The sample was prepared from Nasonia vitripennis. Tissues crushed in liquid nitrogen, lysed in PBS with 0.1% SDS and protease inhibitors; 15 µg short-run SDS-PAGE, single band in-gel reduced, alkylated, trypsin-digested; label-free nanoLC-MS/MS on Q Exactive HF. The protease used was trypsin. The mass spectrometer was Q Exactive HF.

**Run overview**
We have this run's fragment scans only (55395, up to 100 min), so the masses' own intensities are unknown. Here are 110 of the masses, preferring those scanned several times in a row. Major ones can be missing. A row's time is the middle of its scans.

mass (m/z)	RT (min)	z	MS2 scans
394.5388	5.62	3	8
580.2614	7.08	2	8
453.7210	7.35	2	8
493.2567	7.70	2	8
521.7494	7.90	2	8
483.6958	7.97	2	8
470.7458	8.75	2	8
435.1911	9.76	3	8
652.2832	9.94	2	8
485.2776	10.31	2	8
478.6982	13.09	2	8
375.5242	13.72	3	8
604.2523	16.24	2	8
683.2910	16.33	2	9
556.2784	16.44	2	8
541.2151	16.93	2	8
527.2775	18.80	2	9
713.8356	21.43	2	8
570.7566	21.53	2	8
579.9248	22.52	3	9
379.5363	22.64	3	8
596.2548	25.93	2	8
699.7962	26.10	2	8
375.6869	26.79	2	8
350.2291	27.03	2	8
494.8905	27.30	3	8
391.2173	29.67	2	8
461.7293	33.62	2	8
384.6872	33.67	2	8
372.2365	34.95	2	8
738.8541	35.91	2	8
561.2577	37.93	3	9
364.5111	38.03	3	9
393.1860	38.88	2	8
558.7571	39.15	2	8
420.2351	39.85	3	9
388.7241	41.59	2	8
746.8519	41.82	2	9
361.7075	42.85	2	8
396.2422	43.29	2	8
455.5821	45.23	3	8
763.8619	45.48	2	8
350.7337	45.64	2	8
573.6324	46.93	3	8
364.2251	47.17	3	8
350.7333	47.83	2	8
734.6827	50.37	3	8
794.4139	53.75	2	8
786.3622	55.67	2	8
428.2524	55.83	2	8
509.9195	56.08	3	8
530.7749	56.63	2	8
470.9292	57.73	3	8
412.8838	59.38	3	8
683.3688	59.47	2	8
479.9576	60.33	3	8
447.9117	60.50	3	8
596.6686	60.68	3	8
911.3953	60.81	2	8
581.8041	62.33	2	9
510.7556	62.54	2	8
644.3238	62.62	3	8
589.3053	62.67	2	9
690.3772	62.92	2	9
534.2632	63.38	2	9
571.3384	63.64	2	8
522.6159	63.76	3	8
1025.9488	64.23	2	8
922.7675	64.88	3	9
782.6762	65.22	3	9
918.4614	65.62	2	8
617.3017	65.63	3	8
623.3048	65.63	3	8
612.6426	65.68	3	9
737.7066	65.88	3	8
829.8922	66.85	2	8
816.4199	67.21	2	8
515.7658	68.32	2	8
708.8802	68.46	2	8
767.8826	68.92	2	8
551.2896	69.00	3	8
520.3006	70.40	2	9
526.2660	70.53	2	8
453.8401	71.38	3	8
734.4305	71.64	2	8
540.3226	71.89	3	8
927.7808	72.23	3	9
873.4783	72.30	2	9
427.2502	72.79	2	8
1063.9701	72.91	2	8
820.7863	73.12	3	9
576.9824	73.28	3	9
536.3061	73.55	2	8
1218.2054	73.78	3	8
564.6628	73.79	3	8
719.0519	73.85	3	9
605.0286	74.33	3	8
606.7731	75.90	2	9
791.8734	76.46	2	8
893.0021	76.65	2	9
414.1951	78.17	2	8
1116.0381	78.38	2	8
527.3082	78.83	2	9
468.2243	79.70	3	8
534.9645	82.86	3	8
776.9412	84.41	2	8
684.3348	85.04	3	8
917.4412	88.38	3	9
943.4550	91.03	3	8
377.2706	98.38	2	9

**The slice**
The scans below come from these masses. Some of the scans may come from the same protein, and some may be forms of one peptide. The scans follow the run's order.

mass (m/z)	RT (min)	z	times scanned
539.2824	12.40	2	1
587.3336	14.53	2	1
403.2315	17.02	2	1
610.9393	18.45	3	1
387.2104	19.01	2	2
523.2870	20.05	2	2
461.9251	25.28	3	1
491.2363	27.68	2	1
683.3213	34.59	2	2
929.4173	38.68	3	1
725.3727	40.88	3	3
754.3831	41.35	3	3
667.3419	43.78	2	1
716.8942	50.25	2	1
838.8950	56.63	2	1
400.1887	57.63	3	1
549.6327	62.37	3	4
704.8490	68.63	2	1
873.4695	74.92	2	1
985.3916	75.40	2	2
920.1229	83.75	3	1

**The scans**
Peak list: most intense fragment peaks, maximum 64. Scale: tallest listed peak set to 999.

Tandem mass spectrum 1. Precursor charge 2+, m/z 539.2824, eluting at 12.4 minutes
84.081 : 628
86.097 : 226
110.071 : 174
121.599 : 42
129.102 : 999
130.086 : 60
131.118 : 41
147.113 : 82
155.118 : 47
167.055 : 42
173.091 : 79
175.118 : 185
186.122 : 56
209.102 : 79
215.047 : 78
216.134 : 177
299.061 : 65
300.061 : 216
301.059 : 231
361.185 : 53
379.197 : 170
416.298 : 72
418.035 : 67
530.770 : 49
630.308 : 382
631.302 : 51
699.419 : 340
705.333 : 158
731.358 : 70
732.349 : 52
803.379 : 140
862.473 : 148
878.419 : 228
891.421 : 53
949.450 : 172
What each peak is:
129.10: y1-H2O+
84.08: immonium K-NH3
630.31: y5+
878.42: y7+
949.45: y8+
147.11: y1+
731.36: y6+
130.09: y1-NH3+
530.77: parent-NH3++
Proposed peptide: KAFTPEQEK (confidence 99%)

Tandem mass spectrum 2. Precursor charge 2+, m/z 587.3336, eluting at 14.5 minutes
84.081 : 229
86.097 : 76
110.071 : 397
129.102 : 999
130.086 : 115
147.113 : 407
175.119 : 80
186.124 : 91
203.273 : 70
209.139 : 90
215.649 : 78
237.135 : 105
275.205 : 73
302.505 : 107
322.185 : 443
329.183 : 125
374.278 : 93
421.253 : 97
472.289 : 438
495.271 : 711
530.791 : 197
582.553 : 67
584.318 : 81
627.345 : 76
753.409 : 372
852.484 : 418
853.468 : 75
What each peak is:
129.10: y1-H2O+
495.27: y8++
322.19: b3+
852.48: y7+
147.11: y1+
110.07: immonium H
753.41: y6+
84.08: immonium K-NH3
530.79: y9++
130.09: y1-NH3+
237.14: internal HV
421.25: b4+
374.28: y3+
209.14: internal HV-CO
584.32: b5+
86.10: immonium L/I
275.21: y2+
Proposed peptide: LAHVYSEVKK (confidence 99%)

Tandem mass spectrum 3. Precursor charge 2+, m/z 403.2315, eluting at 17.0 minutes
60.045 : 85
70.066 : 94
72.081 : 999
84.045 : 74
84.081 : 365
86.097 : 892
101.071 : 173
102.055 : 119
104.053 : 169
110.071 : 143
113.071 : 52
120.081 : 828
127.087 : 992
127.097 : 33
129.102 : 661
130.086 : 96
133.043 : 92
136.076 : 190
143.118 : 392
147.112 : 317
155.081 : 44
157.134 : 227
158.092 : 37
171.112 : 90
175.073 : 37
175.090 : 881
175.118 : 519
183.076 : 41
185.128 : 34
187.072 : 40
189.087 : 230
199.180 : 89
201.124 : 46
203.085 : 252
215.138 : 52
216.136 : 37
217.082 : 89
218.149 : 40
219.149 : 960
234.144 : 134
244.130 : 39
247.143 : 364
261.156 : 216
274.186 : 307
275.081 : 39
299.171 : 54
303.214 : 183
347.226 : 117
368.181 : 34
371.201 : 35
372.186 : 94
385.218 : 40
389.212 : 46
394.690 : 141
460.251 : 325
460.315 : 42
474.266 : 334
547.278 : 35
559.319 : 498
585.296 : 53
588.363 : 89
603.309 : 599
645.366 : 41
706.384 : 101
What each peak is:
72.08: immonium V
219.15: a2+
120.08: immonium F
129.10: y1-H2O+
559.32: y5+
84.08: immonium K-NH3
247.14: b2+
460.25: y4+
147.11: y1+
261.16: y2+
101.07: immonium Q
706.38: y6+
130.09: y1-NH3+
372.19: y3-NH3+
84.05: immonium Q-NH3
299.17: internal VAQ
389.21: y3+
244.13: y2-NH3+
371.20: y3-H2O+
Proposed peptide: VFVAQNK (confidence 99%)

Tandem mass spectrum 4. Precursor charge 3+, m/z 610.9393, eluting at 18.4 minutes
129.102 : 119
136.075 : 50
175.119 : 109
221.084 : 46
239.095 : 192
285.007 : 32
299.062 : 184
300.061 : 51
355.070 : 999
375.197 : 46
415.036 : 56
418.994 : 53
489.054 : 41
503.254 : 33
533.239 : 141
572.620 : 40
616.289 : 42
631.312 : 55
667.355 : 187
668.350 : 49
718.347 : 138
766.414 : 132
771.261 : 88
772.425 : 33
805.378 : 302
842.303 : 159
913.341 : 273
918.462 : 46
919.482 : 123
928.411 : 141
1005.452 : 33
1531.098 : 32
What each peak is:
805.38: y7+
913.34: b8+
842.30: b7+
718.35: y6+
175.12: y1+
771.26: b6+
631.31: y5+
375.20: y3+
918.46: y8+
503.25: y4+
Proposed peptide: HQC(+57.02)ETDAALSSQQAER (confidence 99%)

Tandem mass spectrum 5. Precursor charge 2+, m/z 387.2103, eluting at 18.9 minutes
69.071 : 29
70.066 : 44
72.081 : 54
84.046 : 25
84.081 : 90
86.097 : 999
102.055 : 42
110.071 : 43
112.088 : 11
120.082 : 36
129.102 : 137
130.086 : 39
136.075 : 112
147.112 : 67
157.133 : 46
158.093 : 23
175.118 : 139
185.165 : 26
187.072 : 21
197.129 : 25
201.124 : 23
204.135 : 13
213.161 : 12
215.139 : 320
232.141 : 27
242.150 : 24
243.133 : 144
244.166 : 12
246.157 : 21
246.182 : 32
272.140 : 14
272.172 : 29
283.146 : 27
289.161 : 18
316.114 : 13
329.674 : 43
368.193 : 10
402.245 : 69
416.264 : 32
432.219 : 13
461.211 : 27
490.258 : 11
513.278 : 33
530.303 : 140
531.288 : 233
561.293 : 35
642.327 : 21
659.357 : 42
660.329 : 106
What each peak is:
86.10: immonium L/I
215.14: a2+
531.29: y5+
243.13: b2+
175.12: y1+
72.08: immonium V
102.06: a1+
513.28: y5-H2O+
232.14: y2+
185.17: internal LV-CO
84.05: immonium E-H2O
158.09: y1-NH3+
432.22: y4+
213.16: internal LV
112.09: immonium R-NH3
Proposed peptide: ELVEAGR (confidence 55%) / LEVEAGR (confidence 15%)

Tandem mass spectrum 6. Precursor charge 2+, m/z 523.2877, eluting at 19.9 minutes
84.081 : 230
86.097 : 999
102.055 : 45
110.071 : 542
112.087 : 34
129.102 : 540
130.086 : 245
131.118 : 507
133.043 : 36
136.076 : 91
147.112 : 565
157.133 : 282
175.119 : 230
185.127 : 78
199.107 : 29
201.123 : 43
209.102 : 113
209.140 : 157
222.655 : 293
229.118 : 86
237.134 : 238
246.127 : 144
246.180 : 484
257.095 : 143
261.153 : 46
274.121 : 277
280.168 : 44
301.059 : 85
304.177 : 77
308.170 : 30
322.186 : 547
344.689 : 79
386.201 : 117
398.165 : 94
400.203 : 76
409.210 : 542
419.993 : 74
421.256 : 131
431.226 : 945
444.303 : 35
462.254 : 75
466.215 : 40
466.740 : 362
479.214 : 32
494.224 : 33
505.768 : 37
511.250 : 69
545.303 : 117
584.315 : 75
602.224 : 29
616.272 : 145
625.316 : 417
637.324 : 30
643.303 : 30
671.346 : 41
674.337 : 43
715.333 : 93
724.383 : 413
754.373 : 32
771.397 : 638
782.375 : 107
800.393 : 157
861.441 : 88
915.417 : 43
Against scan 2, this peptide measures about 128.09 Da lighter. The peaks in common include that scan's b3+, b4+, b5+ and y1+. Shifted by that mass, divided by the ion's charge: that scan's y3+ to 246.18 (y2+ here), y6+ to 625.32 (y5+ here), y7+ to 724.38 (y6+ here), y8++ to 431.23 (y7++ here), y9++ to 466.74 (y8++ here).
What each peak is:
86.10: immonium L/I
431.23: y7++
147.11: y1+
322.19: b3+
110.07: immonium H
129.10: y1-H2O+
246.18: y2+
625.32: y5+
724.38: y6+
466.74: y8++
157.13: a2+
130.09: y1-NH3+
237.13: internal HV
84.08: immonium K-NH3
209.14: internal HV-CO
800.39: b7+
421.26: b4+
209.10: internal AH
782.38: b7-H2O+
136.08: immonium Y
861.44: y7+
229.12: internal EV
185.13: b2+
304.18: b3-H2O+
462.25: y4+
584.32: b5+
102.06: immonium E
201.12: internal EV-CO
671.35: b6+
479.21: internal VYSE
308.17: internal AHV
Proposed peptide: LAHVYSEVK (confidence 99%)

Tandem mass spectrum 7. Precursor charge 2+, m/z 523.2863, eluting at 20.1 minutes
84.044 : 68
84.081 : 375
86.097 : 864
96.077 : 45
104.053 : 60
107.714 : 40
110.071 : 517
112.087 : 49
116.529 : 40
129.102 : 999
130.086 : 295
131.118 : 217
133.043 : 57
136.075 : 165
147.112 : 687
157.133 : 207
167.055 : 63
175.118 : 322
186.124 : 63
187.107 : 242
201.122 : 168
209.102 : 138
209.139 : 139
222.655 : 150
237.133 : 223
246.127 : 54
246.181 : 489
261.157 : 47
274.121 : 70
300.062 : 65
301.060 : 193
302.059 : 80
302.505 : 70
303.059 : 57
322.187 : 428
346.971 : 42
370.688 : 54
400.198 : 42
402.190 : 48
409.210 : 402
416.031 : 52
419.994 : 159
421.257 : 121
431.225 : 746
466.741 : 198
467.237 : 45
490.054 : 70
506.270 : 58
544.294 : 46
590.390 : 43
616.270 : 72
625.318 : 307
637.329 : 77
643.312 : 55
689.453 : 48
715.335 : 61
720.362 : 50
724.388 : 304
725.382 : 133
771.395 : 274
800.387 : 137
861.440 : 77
Same precursor as scan 6 and at about the same time. Shared peaks include that scan's b7+, y1+, y2+, y5+, y6+, y7+, y7++ and y8++.
What each peak is:
129.10: y1-H2O+
86.10: immonium L/I
431.23: y7++
147.11: y1+
110.07: immonium H
246.18: y2+
322.19: b3+
84.08: immonium K-NH3
625.32: y5+
724.39: y6+
130.09: y1-NH3+
237.13: internal HV
157.13: a2+
466.74: y8++
136.08: immonium Y
209.14: internal HV-CO
209.10: internal AH
800.39: b7+
421.26: b4+
861.44: y7+
84.04: immonium E-H2O
400.20: internal HVY
Proposed peptide: LAHVYSEVK (confidence 99%)

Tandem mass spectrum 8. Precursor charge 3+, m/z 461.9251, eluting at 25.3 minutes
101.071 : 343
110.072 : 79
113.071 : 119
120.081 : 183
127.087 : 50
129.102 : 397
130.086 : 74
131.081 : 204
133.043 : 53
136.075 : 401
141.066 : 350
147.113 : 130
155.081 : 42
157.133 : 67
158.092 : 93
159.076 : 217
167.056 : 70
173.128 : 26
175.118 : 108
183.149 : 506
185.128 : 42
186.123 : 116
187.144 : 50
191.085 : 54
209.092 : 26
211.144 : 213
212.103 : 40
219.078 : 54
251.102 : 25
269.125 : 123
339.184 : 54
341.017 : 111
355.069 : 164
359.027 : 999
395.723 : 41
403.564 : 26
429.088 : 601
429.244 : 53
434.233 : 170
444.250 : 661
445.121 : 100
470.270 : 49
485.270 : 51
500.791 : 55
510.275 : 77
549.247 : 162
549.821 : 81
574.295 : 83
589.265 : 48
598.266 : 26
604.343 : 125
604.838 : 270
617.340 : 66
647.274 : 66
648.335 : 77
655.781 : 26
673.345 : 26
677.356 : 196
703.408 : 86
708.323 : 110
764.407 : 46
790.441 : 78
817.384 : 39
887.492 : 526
What each peak is:
444.25: y8++
887.49: y8+
141.07: b2-H2O+
101.07: immonium Q
604.84: y11-NH3++
159.08: b2+
131.08: a2+
677.36: y6+
434.23: y4+
604.34: y11-H2O++
269.13: b3-H2O+
175.12: y1+
158.09: y1-NH3+
790.44: y7+
500.79: y9++
339.18: y6++
395.72: y7++
Proposed peptide: GTQPIPLKDGTTR (confidence 99%)

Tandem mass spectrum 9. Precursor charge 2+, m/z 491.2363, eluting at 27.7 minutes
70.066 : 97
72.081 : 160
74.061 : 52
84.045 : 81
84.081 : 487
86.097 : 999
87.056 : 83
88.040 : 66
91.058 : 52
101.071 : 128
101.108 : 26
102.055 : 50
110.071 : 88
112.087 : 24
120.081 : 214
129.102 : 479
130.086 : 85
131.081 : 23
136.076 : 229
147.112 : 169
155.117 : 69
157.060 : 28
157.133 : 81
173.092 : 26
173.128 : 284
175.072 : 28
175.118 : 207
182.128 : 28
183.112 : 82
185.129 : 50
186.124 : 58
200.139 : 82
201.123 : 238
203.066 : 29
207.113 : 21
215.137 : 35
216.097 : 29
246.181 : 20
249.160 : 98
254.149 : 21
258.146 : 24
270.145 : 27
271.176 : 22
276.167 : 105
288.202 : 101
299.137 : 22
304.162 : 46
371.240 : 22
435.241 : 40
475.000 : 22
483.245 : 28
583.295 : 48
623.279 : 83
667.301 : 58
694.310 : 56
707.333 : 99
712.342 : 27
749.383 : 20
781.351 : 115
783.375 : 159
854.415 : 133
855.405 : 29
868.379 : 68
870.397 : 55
What each peak is:
86.10: immonium L/I
173.13: a2+
201.12: b2+
120.08: immonium F
175.12: y1+
781.35: y7+
623.28: y5+
183.11: b2-H2O+
84.05: immonium E-H2O
868.38: y8+
88.04: immonium D
694.31: y6+
102.06: immonium E
216.10: internal SAG
270.15: b3-H2O+
112.09: immonium R-NH3
Proposed peptide: LSSAGDEFR (confidence 99%)

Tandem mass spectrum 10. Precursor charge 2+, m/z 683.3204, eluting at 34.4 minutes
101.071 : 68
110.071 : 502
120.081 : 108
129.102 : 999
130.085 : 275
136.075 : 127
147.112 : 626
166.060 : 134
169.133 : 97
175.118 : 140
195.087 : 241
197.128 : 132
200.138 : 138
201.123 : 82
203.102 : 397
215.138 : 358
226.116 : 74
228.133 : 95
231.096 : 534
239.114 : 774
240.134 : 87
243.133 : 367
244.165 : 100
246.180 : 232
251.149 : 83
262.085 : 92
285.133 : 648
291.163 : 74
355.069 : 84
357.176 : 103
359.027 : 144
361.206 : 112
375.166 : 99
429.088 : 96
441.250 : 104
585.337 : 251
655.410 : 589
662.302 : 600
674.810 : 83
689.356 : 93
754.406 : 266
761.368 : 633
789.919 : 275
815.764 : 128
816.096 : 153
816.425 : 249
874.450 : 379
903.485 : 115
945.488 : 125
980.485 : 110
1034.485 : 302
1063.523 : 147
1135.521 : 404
What each peak is:
761.37: y6+
662.30: y5+
231.10: b2+
1135.52: y9+
203.10: a2+
874.45: y7+
1034.49: y8+
175.12: y1+
375.17: internal TC(+57.02)L
Proposed peptide: TETC(+57.02)LVNC(+57.02)VNR (confidence 90%)

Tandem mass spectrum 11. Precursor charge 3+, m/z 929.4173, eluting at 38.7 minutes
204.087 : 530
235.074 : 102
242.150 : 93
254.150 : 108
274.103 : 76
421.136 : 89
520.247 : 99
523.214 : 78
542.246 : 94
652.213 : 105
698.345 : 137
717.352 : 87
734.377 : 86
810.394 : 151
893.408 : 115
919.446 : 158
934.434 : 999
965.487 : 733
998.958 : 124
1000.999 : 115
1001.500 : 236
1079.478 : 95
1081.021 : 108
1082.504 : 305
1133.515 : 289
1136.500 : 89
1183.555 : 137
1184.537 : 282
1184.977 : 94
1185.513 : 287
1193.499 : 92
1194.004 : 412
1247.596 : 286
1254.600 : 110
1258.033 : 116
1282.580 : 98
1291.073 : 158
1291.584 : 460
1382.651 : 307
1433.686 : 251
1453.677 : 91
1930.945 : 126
What each peak is:
934.43: y18++
1194.00: y22++ 13C
1382.65: y13+
1082.50: y9+
919.45: y8+
1183.56: y10+
998.96: y19++
1254.60: y11+
254.15: b3-H2O+
1184.98: y22-NH3++
1193.50: y22++
1453.68: y14+
Proposed peptide: ASLQDNC(+57.02)EPSTEAGAATYAESEKAER at M+1 (confidence 65%) / ASLQDN(+0.98)C(+57.02)EPSTEAGAATYAESEKAER (confidence 20%)

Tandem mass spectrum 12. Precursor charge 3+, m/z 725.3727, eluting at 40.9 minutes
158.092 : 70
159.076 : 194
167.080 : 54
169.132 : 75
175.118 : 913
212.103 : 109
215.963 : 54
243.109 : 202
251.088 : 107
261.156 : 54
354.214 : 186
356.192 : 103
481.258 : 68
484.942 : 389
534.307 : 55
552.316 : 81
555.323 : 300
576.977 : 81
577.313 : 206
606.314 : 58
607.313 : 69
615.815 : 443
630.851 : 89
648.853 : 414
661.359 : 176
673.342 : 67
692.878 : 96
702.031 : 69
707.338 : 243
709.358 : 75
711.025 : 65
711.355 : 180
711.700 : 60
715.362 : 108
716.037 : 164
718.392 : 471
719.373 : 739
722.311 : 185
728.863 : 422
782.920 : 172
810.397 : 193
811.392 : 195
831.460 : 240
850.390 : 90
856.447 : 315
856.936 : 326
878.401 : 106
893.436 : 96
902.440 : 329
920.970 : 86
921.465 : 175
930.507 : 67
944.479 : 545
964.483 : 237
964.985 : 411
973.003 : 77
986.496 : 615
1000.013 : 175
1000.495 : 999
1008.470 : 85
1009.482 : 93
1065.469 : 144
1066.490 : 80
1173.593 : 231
What each peak is:
1000.50: b18++
175.12: y1+
719.37: parent-H2O+++
944.48: y8+
718.39: y6+
615.82: b11++
728.86: b13++
648.85: y11++
964.99: y16-NH3++ 13C
902.44: b16++
856.45: y14-NH3++
555.32: y5+
964.48: y16-NH3++
159.08: b2+
810.40: b14++
354.21: y3-NH3+
722.31: b7+
1000.01: y17-NH3++
921.47: y15-NH3++ 13C
782.92: y13-NH3++
212.10: b3-H2O+
878.40: b8+
893.44: b16-H2O++
920.97: y15-NH3++
973.00: y16++
158.09: y1-NH3+
607.31: b11-NH3++
Proposed peptide: ASASEFERPVRPEYPSPVR (confidence 99%)

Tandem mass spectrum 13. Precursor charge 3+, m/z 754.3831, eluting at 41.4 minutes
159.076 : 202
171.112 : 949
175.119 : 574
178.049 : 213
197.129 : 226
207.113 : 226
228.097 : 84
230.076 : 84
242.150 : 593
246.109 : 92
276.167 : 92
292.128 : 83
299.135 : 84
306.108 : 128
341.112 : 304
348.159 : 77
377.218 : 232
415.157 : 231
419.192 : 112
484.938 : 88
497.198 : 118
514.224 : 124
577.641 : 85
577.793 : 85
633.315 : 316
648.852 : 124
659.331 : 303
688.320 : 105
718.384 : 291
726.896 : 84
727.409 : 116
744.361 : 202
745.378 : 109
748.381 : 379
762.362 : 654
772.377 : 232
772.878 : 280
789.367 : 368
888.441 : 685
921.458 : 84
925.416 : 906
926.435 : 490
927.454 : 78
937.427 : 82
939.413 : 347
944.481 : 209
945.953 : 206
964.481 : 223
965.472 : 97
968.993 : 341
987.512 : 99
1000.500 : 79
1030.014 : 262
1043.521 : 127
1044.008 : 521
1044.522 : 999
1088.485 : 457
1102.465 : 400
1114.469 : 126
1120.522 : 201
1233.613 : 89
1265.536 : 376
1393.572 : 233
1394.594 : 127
Compared with scan 12, this peptide measures about 87.03 Da heavier. The peaks in common include scan 12's y1+, y6+, y8+ and y11++. Shifted by that mass, divided by the ion's charge: scan 12's b2+ to 246.11 (b3+ here), b11++ to 659.33 (b12++ here), b13++ to 772.38 (b14++ here), b16++ to 945.95 (b17++ here), b18++ to 1044.01 (b19++ here).
What each peak is:
175.12: y1+
1044.01: b19++
748.38: parent-H2O+++
659.33: b12++
718.38: y6+
772.88: b14++ 13C
772.38: b14++
964.48: y16-NH3++
944.48: y8+
945.95: b17++
159.08: b2+
1043.52: y18-NH3++
648.85: y11++
246.11: b3+
228.10: b3-H2O+
299.14: b4-H2O+
726.90: y12++
937.43: b17-NH3++
927.45: y8-NH3+
Proposed peptide: SASASEFERPVRPEYPSPVR (confidence 90%)

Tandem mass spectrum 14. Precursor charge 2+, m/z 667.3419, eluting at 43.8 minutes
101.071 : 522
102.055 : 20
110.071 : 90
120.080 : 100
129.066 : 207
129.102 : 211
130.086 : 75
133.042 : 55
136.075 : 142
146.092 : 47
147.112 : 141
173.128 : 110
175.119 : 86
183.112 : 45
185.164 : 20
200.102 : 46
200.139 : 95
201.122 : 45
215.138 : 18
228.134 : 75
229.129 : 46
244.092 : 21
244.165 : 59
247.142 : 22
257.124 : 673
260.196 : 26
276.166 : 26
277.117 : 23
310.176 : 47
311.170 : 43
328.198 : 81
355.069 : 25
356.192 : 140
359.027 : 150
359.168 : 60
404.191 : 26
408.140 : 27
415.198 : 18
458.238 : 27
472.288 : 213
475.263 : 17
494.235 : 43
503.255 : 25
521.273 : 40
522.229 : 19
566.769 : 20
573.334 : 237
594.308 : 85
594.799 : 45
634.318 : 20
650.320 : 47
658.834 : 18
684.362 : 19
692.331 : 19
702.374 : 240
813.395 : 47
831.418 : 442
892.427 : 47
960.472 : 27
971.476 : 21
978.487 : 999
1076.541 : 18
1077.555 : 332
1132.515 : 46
What each peak is:
978.49: y8+
257.12: b3+
101.07: a2+
831.42: y7+
1077.56: y9+
702.37: y6+
573.33: y5+
472.29: y4+
129.07: b2+
356.19: b4+
173.13: internal VT-CO
120.08: immonium F
200.14: internal QV-CO
175.12: y1+
594.31: y10-H2O++
328.20: a4+
228.13: internal QV
200.10: internal AQ
229.13: a3+
183.11: internal VT-H2O
201.12: internal VT
594.80: y10-NH3++
960.47: y8-H2O+
276.17: y2+
503.26: b5+
277.12: internal FE
247.14: internal VF
102.06: immonium E
684.36: y6-H2O+
475.26: a5+
Proposed peptide: GAQVFEETPVTR (confidence 99%)

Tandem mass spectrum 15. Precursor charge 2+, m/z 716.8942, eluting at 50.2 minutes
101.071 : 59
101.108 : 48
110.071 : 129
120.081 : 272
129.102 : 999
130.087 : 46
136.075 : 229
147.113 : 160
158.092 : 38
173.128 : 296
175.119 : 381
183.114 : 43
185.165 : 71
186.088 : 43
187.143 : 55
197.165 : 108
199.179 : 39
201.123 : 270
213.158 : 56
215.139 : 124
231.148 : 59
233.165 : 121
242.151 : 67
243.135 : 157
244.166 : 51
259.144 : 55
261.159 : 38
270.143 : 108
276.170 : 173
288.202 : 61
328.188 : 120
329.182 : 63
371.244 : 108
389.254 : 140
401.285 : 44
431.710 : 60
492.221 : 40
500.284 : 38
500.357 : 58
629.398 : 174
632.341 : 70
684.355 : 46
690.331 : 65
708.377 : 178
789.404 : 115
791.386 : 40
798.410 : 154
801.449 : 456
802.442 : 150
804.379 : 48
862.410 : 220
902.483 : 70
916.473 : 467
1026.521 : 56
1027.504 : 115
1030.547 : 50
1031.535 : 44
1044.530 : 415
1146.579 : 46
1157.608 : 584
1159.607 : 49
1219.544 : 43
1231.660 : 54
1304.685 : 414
What each peak is:
1157.61: y10+
916.47: y8+
801.45: y7+
1044.53: y9+
1304.69: y11+
175.12: y1+
120.08: immonium F
708.38: parent-NH3++
629.40: y5+
276.17: b2+
389.25: b3+
233.17: internal FL-CO
1027.50: y9-NH3+
371.24: b3-H2O+
185.17: internal VI-CO
632.34: b5+
242.15: internal LQ
288.20: y2+
101.07: immonium Q
500.36: y4+
213.16: internal VI
1026.52: y9-H2O+
259.14: b2-NH3+
804.38: b7+
101.11: a1+
401.29: y3+
500.28: b4-NH3+
261.16: internal FL
158.09: y1-NH3+
Proposed peptide: KFLQDGDEVIIR (confidence 99%)

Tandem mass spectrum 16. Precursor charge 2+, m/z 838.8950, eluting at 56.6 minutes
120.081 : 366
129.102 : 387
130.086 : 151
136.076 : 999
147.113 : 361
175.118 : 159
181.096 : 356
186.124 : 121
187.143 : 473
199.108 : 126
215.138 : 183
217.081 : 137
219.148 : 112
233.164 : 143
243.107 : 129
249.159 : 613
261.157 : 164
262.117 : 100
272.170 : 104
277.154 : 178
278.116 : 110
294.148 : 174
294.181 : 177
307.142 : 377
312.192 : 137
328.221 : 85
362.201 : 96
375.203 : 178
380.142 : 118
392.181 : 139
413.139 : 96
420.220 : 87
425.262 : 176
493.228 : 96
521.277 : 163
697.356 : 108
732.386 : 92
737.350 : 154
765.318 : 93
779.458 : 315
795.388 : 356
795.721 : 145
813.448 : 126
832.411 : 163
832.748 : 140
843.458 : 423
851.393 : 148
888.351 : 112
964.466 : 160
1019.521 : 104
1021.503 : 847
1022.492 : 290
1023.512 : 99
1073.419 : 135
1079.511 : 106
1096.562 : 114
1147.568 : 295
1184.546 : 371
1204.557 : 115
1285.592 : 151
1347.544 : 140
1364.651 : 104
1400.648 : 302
What each peak is:
136.08: immonium Y
1021.50: y9+
249.16: a2+
129.10: y1-H2O+
307.14: y2+
1184.55: y10+
147.11: y1+
1400.65: y12+
277.15: b2+
521.28: y4+
964.47: y8+
737.35: y6+
130.09: y1-NH3+
1285.59: y11+
851.39: y7+
392.18: b3+
380.14: internal YDT
493.23: b4+
420.22: y3+
Proposed peptide: LYDTYGLNSETIC(+57.02)K (confidence 99%)

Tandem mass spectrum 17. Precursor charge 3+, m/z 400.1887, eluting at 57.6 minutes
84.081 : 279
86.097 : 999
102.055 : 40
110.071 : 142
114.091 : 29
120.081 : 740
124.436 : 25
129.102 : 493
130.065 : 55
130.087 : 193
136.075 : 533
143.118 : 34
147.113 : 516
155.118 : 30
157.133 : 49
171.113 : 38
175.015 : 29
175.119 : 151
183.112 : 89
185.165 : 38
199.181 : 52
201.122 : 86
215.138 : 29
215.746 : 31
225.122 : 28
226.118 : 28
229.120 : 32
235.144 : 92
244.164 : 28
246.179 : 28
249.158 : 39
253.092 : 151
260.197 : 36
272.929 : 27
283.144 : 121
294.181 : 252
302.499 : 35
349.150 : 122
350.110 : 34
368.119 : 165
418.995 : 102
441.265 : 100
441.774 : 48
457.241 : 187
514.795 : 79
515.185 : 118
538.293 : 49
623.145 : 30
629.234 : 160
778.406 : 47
What each peak is:
86.10: immonium L/I
120.08: immonium F
136.08: immonium Y
147.11: y1+
129.10: y1-H2O+
84.08: immonium K-NH3
294.18: y2+
130.09: y1-NH3+
457.24: y3+
368.12: b3+
629.23: b5+
253.09: b2+
110.07: immonium H
515.19: b4+
350.11: b3-H2O+
Proposed peptide: DHDFNIYFK (confidence 99%)

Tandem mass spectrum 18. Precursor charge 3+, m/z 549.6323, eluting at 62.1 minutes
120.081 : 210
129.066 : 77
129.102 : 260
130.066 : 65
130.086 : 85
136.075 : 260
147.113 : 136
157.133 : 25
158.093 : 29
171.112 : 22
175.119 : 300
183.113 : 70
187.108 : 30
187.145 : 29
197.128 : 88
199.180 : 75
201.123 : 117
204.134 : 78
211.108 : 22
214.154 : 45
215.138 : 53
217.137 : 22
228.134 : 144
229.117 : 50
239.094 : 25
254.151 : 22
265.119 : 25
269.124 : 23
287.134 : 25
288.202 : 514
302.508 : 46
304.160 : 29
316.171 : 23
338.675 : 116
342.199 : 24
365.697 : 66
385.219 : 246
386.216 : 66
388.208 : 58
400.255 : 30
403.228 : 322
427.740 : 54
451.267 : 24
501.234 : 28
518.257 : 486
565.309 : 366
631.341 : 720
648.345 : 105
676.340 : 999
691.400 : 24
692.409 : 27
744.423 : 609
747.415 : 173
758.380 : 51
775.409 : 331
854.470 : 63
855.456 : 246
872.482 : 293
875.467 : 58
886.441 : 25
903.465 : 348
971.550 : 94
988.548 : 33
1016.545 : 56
What each peak is:
676.34: b5+
631.34: y5+
744.42: y6+
518.26: y4+
903.47: b7+
775.41: b6+
403.23: y3+
175.12: y1+
872.48: y7+
136.08: immonium Y
385.22: b3+
855.46: y7-NH3+
747.42: a6+
228.13: internal QV
201.12: internal LD-CO
338.68: b5++
648.35: a5+
971.55: y8+
854.47: y7-H2O+
875.47: a7+
388.21: b6++
1016.55: b8+
427.74: y7-H2O++
758.38: b6-NH3+
229.12: internal LD
304.16: y2+
158.09: y1-NH3+
501.23: y4-NH3+
886.44: b7-NH3+
287.13: y2-NH3+
342.20: internal ILD
316.17: y5++
Proposed peptide: RLDYQVQILDVER (confidence 99%)

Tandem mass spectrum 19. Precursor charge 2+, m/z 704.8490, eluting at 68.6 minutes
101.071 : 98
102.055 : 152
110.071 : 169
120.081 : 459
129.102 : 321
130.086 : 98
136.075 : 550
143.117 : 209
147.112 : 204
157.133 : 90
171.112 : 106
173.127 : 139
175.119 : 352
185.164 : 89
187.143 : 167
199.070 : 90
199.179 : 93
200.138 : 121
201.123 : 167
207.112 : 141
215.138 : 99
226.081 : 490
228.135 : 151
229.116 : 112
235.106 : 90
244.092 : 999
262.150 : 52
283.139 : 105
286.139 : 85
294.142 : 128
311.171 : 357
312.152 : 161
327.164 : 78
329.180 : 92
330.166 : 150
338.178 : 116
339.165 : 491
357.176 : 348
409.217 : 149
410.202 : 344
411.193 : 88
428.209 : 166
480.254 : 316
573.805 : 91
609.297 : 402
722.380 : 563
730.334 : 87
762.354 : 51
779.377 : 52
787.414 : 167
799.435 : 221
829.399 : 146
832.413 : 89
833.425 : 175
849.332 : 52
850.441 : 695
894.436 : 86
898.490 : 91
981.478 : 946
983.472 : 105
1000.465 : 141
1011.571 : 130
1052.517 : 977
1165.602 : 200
What each peak is:
244.09: b2+
1052.52: y9+
981.48: y8+
850.44: y7+
722.38: y6+
136.08: immonium Y
339.17: b3-H2O+
226.08: b2-H2O+
609.30: y5+
175.12: y1+
357.18: b3+
410.20: b4-H2O+
480.25: y4+
1165.60: y10+
428.21: b4+
102.06: a1+
228.14: internal NI
409.22: y3+
1000.47: b9+
207.11: internal AY-CO
200.14: internal NI-CO
338.18: y2+
101.07: immonium Q
329.18: a3+
235.11: internal AY
411.19: b4-NH3+
Proposed peptide: ENIAMQLEAAYR (confidence 99%)

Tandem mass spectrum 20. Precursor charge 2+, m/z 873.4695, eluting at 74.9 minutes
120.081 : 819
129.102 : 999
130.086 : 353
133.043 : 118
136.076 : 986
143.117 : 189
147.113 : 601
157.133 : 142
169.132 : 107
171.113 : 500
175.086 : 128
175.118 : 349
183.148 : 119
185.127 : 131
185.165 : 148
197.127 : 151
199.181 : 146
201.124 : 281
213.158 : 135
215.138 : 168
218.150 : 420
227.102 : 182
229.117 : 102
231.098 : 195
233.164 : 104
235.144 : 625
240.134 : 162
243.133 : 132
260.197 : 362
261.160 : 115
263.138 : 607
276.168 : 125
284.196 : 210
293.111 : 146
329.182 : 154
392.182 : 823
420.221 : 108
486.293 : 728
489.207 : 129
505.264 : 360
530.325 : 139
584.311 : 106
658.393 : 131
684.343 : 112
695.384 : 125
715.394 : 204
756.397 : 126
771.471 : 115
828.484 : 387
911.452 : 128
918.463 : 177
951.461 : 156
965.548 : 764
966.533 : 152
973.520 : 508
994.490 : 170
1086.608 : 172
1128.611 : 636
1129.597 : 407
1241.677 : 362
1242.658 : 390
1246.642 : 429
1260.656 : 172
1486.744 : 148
What each peak is:
973.52: y9+
171.11: b2+
1246.64: y11+
218.15: y2+
201.12: y2-NH3+
284.20: b3+
143.12: a2+
1086.61: y10+
329.18: y3-NH3+
530.33: y5+
658.39: y6+
133.04: immonium C(cam)
771.47: y7+
Proposed peptide: AVLSQC(+57.02)ISDLQALQKA at M+1 (confidence 99%)
Further peaks fit a co-eluting peptide: VYEILYHLTQPEIK (2+), giving y1+ 147.11, y2+ 260.20, b2+ 263.14, b3+ 392.18, y4+ 486.29, b4+ 505.26, y6+ 715.39, y7+ 828.48, b10+ 1260.66

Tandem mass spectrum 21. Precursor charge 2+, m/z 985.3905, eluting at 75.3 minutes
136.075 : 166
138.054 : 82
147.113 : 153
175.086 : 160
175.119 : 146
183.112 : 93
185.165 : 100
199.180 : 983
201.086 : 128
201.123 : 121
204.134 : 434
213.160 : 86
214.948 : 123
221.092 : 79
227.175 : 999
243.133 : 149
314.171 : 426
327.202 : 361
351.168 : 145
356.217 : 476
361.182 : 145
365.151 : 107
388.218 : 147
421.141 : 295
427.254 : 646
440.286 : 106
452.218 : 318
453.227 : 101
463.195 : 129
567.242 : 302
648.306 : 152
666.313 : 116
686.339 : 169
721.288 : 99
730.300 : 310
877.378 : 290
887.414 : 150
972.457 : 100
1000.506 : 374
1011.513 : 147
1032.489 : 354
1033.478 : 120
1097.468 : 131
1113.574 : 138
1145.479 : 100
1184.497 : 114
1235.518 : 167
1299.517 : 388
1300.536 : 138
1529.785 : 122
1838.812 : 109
What each peak is: no ion series assigned
Proposed peptide: not identified

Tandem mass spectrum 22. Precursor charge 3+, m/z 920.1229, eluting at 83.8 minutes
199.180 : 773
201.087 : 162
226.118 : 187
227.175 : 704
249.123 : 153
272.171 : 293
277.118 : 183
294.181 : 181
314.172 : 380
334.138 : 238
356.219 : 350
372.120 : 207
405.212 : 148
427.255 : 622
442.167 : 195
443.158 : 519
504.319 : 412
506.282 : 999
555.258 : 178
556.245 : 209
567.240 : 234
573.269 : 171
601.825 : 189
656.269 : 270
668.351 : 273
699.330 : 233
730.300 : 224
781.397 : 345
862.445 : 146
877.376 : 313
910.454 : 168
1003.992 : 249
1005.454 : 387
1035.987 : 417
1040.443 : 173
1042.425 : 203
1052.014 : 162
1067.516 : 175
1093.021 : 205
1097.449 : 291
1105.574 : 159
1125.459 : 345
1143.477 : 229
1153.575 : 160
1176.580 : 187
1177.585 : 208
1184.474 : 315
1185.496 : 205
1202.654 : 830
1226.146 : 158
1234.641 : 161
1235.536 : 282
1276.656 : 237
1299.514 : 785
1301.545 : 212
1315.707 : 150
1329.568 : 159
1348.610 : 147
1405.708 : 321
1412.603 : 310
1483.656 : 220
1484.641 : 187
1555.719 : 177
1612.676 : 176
What each peak is:
1202.65: y12+
504.32: y4+
1125.46: b11-H2O+
656.27: b12-H2O++
1143.48: b11+
1042.43: b10+
601.83: y12++
277.12: b6++
294.18: y2+
1555.72: b14+
1329.57: b12+
1105.57: y11+
1315.71: y13+
Proposed peptide: HGGTEADC(+57.02)TITWILPGSSGVVDPIFK at M+1 (confidence 90%)

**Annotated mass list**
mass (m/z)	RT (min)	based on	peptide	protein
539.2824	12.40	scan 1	KAFTPEQEK	ATP synthase subunit b (A0A7M6UW33)
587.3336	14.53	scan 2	LAHVYSEVKK	ATP synthase subunit b (A0A7M6UW33)
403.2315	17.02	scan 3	VFVAQNK	Fumarylacetoacetase (A0A7M6UW53)
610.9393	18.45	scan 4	HQC(+57.02)ETDAALSSQQAER	Trichohyalin-plectin-homology domain-containing protein (A0A7M7IYV2)
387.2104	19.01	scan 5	ELVEAGR (uncertain)	Trichohyalin-plectin-homology domain-containing protein (A0A7M7IYV2), if the peptide is right
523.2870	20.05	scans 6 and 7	LAHVYSEVK	ATP synthase subunit b (A0A7M6UW33)
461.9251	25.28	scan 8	GTQPIPLKDGTTR	Fumarylacetoacetase (A0A7M6UW53)
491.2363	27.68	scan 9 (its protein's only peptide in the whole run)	LSSAGDEFR	V-SNARE coiled-coil homology domain-containing protein (A0A7M7H3T9) (rests on one peptide)
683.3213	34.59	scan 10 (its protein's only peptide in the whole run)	TETC(+57.02)LVNC(+57.02)VNR	Mitochondrial import inner membrane translocase subunit (A0A7M7Q8H2) (rests on one peptide)
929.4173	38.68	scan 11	ASLQDNC(+57.02)EPSTEAGAATYAESEKAER at M+1 (uncertain)	Trichohyalin-plectin-homology domain-containing protein (A0A7M7IYV2)
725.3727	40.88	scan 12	ASASEFERPVRPEYPSPVR	ATP synthase subunit b (A0A7M6UW33)
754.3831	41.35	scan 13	SASASEFERPVRPEYPSPVR	ATP synthase subunit b (A0A7M6UW33)
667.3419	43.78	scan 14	GAQVFEETPVTR	Sarcosine dehydrogenase (A0A7M7H5V6)
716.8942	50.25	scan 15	KFLQDGDEVIIR	Fumarylacetoacetase (A0A7M6UW53)
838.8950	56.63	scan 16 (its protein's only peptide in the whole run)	LYDTYGLNSETIC(+57.02)K	Alanine--tRNA ligase (A0A7M7IZ57) (rests on one peptide)
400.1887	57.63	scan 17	DHDFNIYFK	Sarcosine dehydrogenase (A0A7M7H5V6)
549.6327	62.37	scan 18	RLDYQVQILDVER	ATP synthase subunit b (A0A7M6UW33)
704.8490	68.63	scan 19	ENIAMQLEAAYR	ATP synthase subunit b (A0A7M6UW33)
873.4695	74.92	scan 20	AVLSQC(+57.02)ISDLQALQKA at M+1	ATP synthase subunit b (A0A7M6UW33)
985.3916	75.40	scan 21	unknown	-
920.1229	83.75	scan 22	HGGTEADC(+57.02)TITWILPGSSGVVDPIFK at M+1	Sarcosine dehydrogenase (A0A7M7H5V6)

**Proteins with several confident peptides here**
- Scans 1, 2, 6, 7, 12, 13, 18, 19 and 20: 8 peptides of ATP synthase subunit b (100124008, A0A7M6UW33). These scans cover residues 25-44, 161-172, 175-197 and 214-238 of its 238 residues.
- Scans 3, 8 and 15: 3 peptides of Fumarylacetoacetase (100117860, A0A7M6UW53). These scans cover residues 106-112 and 368-392 of its 417 residues.
- Scans 4 and 11: 2 peptides of Trichohyalin-plectin-homology domain-containing protein (A0A7M7IYV2). These scans cover residues 223-238 and 436-461 of its 528 residues. Scan 5 may belong here too.
- Scans 14, 17 and 22: 3 peptides of Sarcosine dehydrogenase (A0A7M7H5V6). These scans cover residues 249-260, 333-341 and 635-660 of its 939 residues.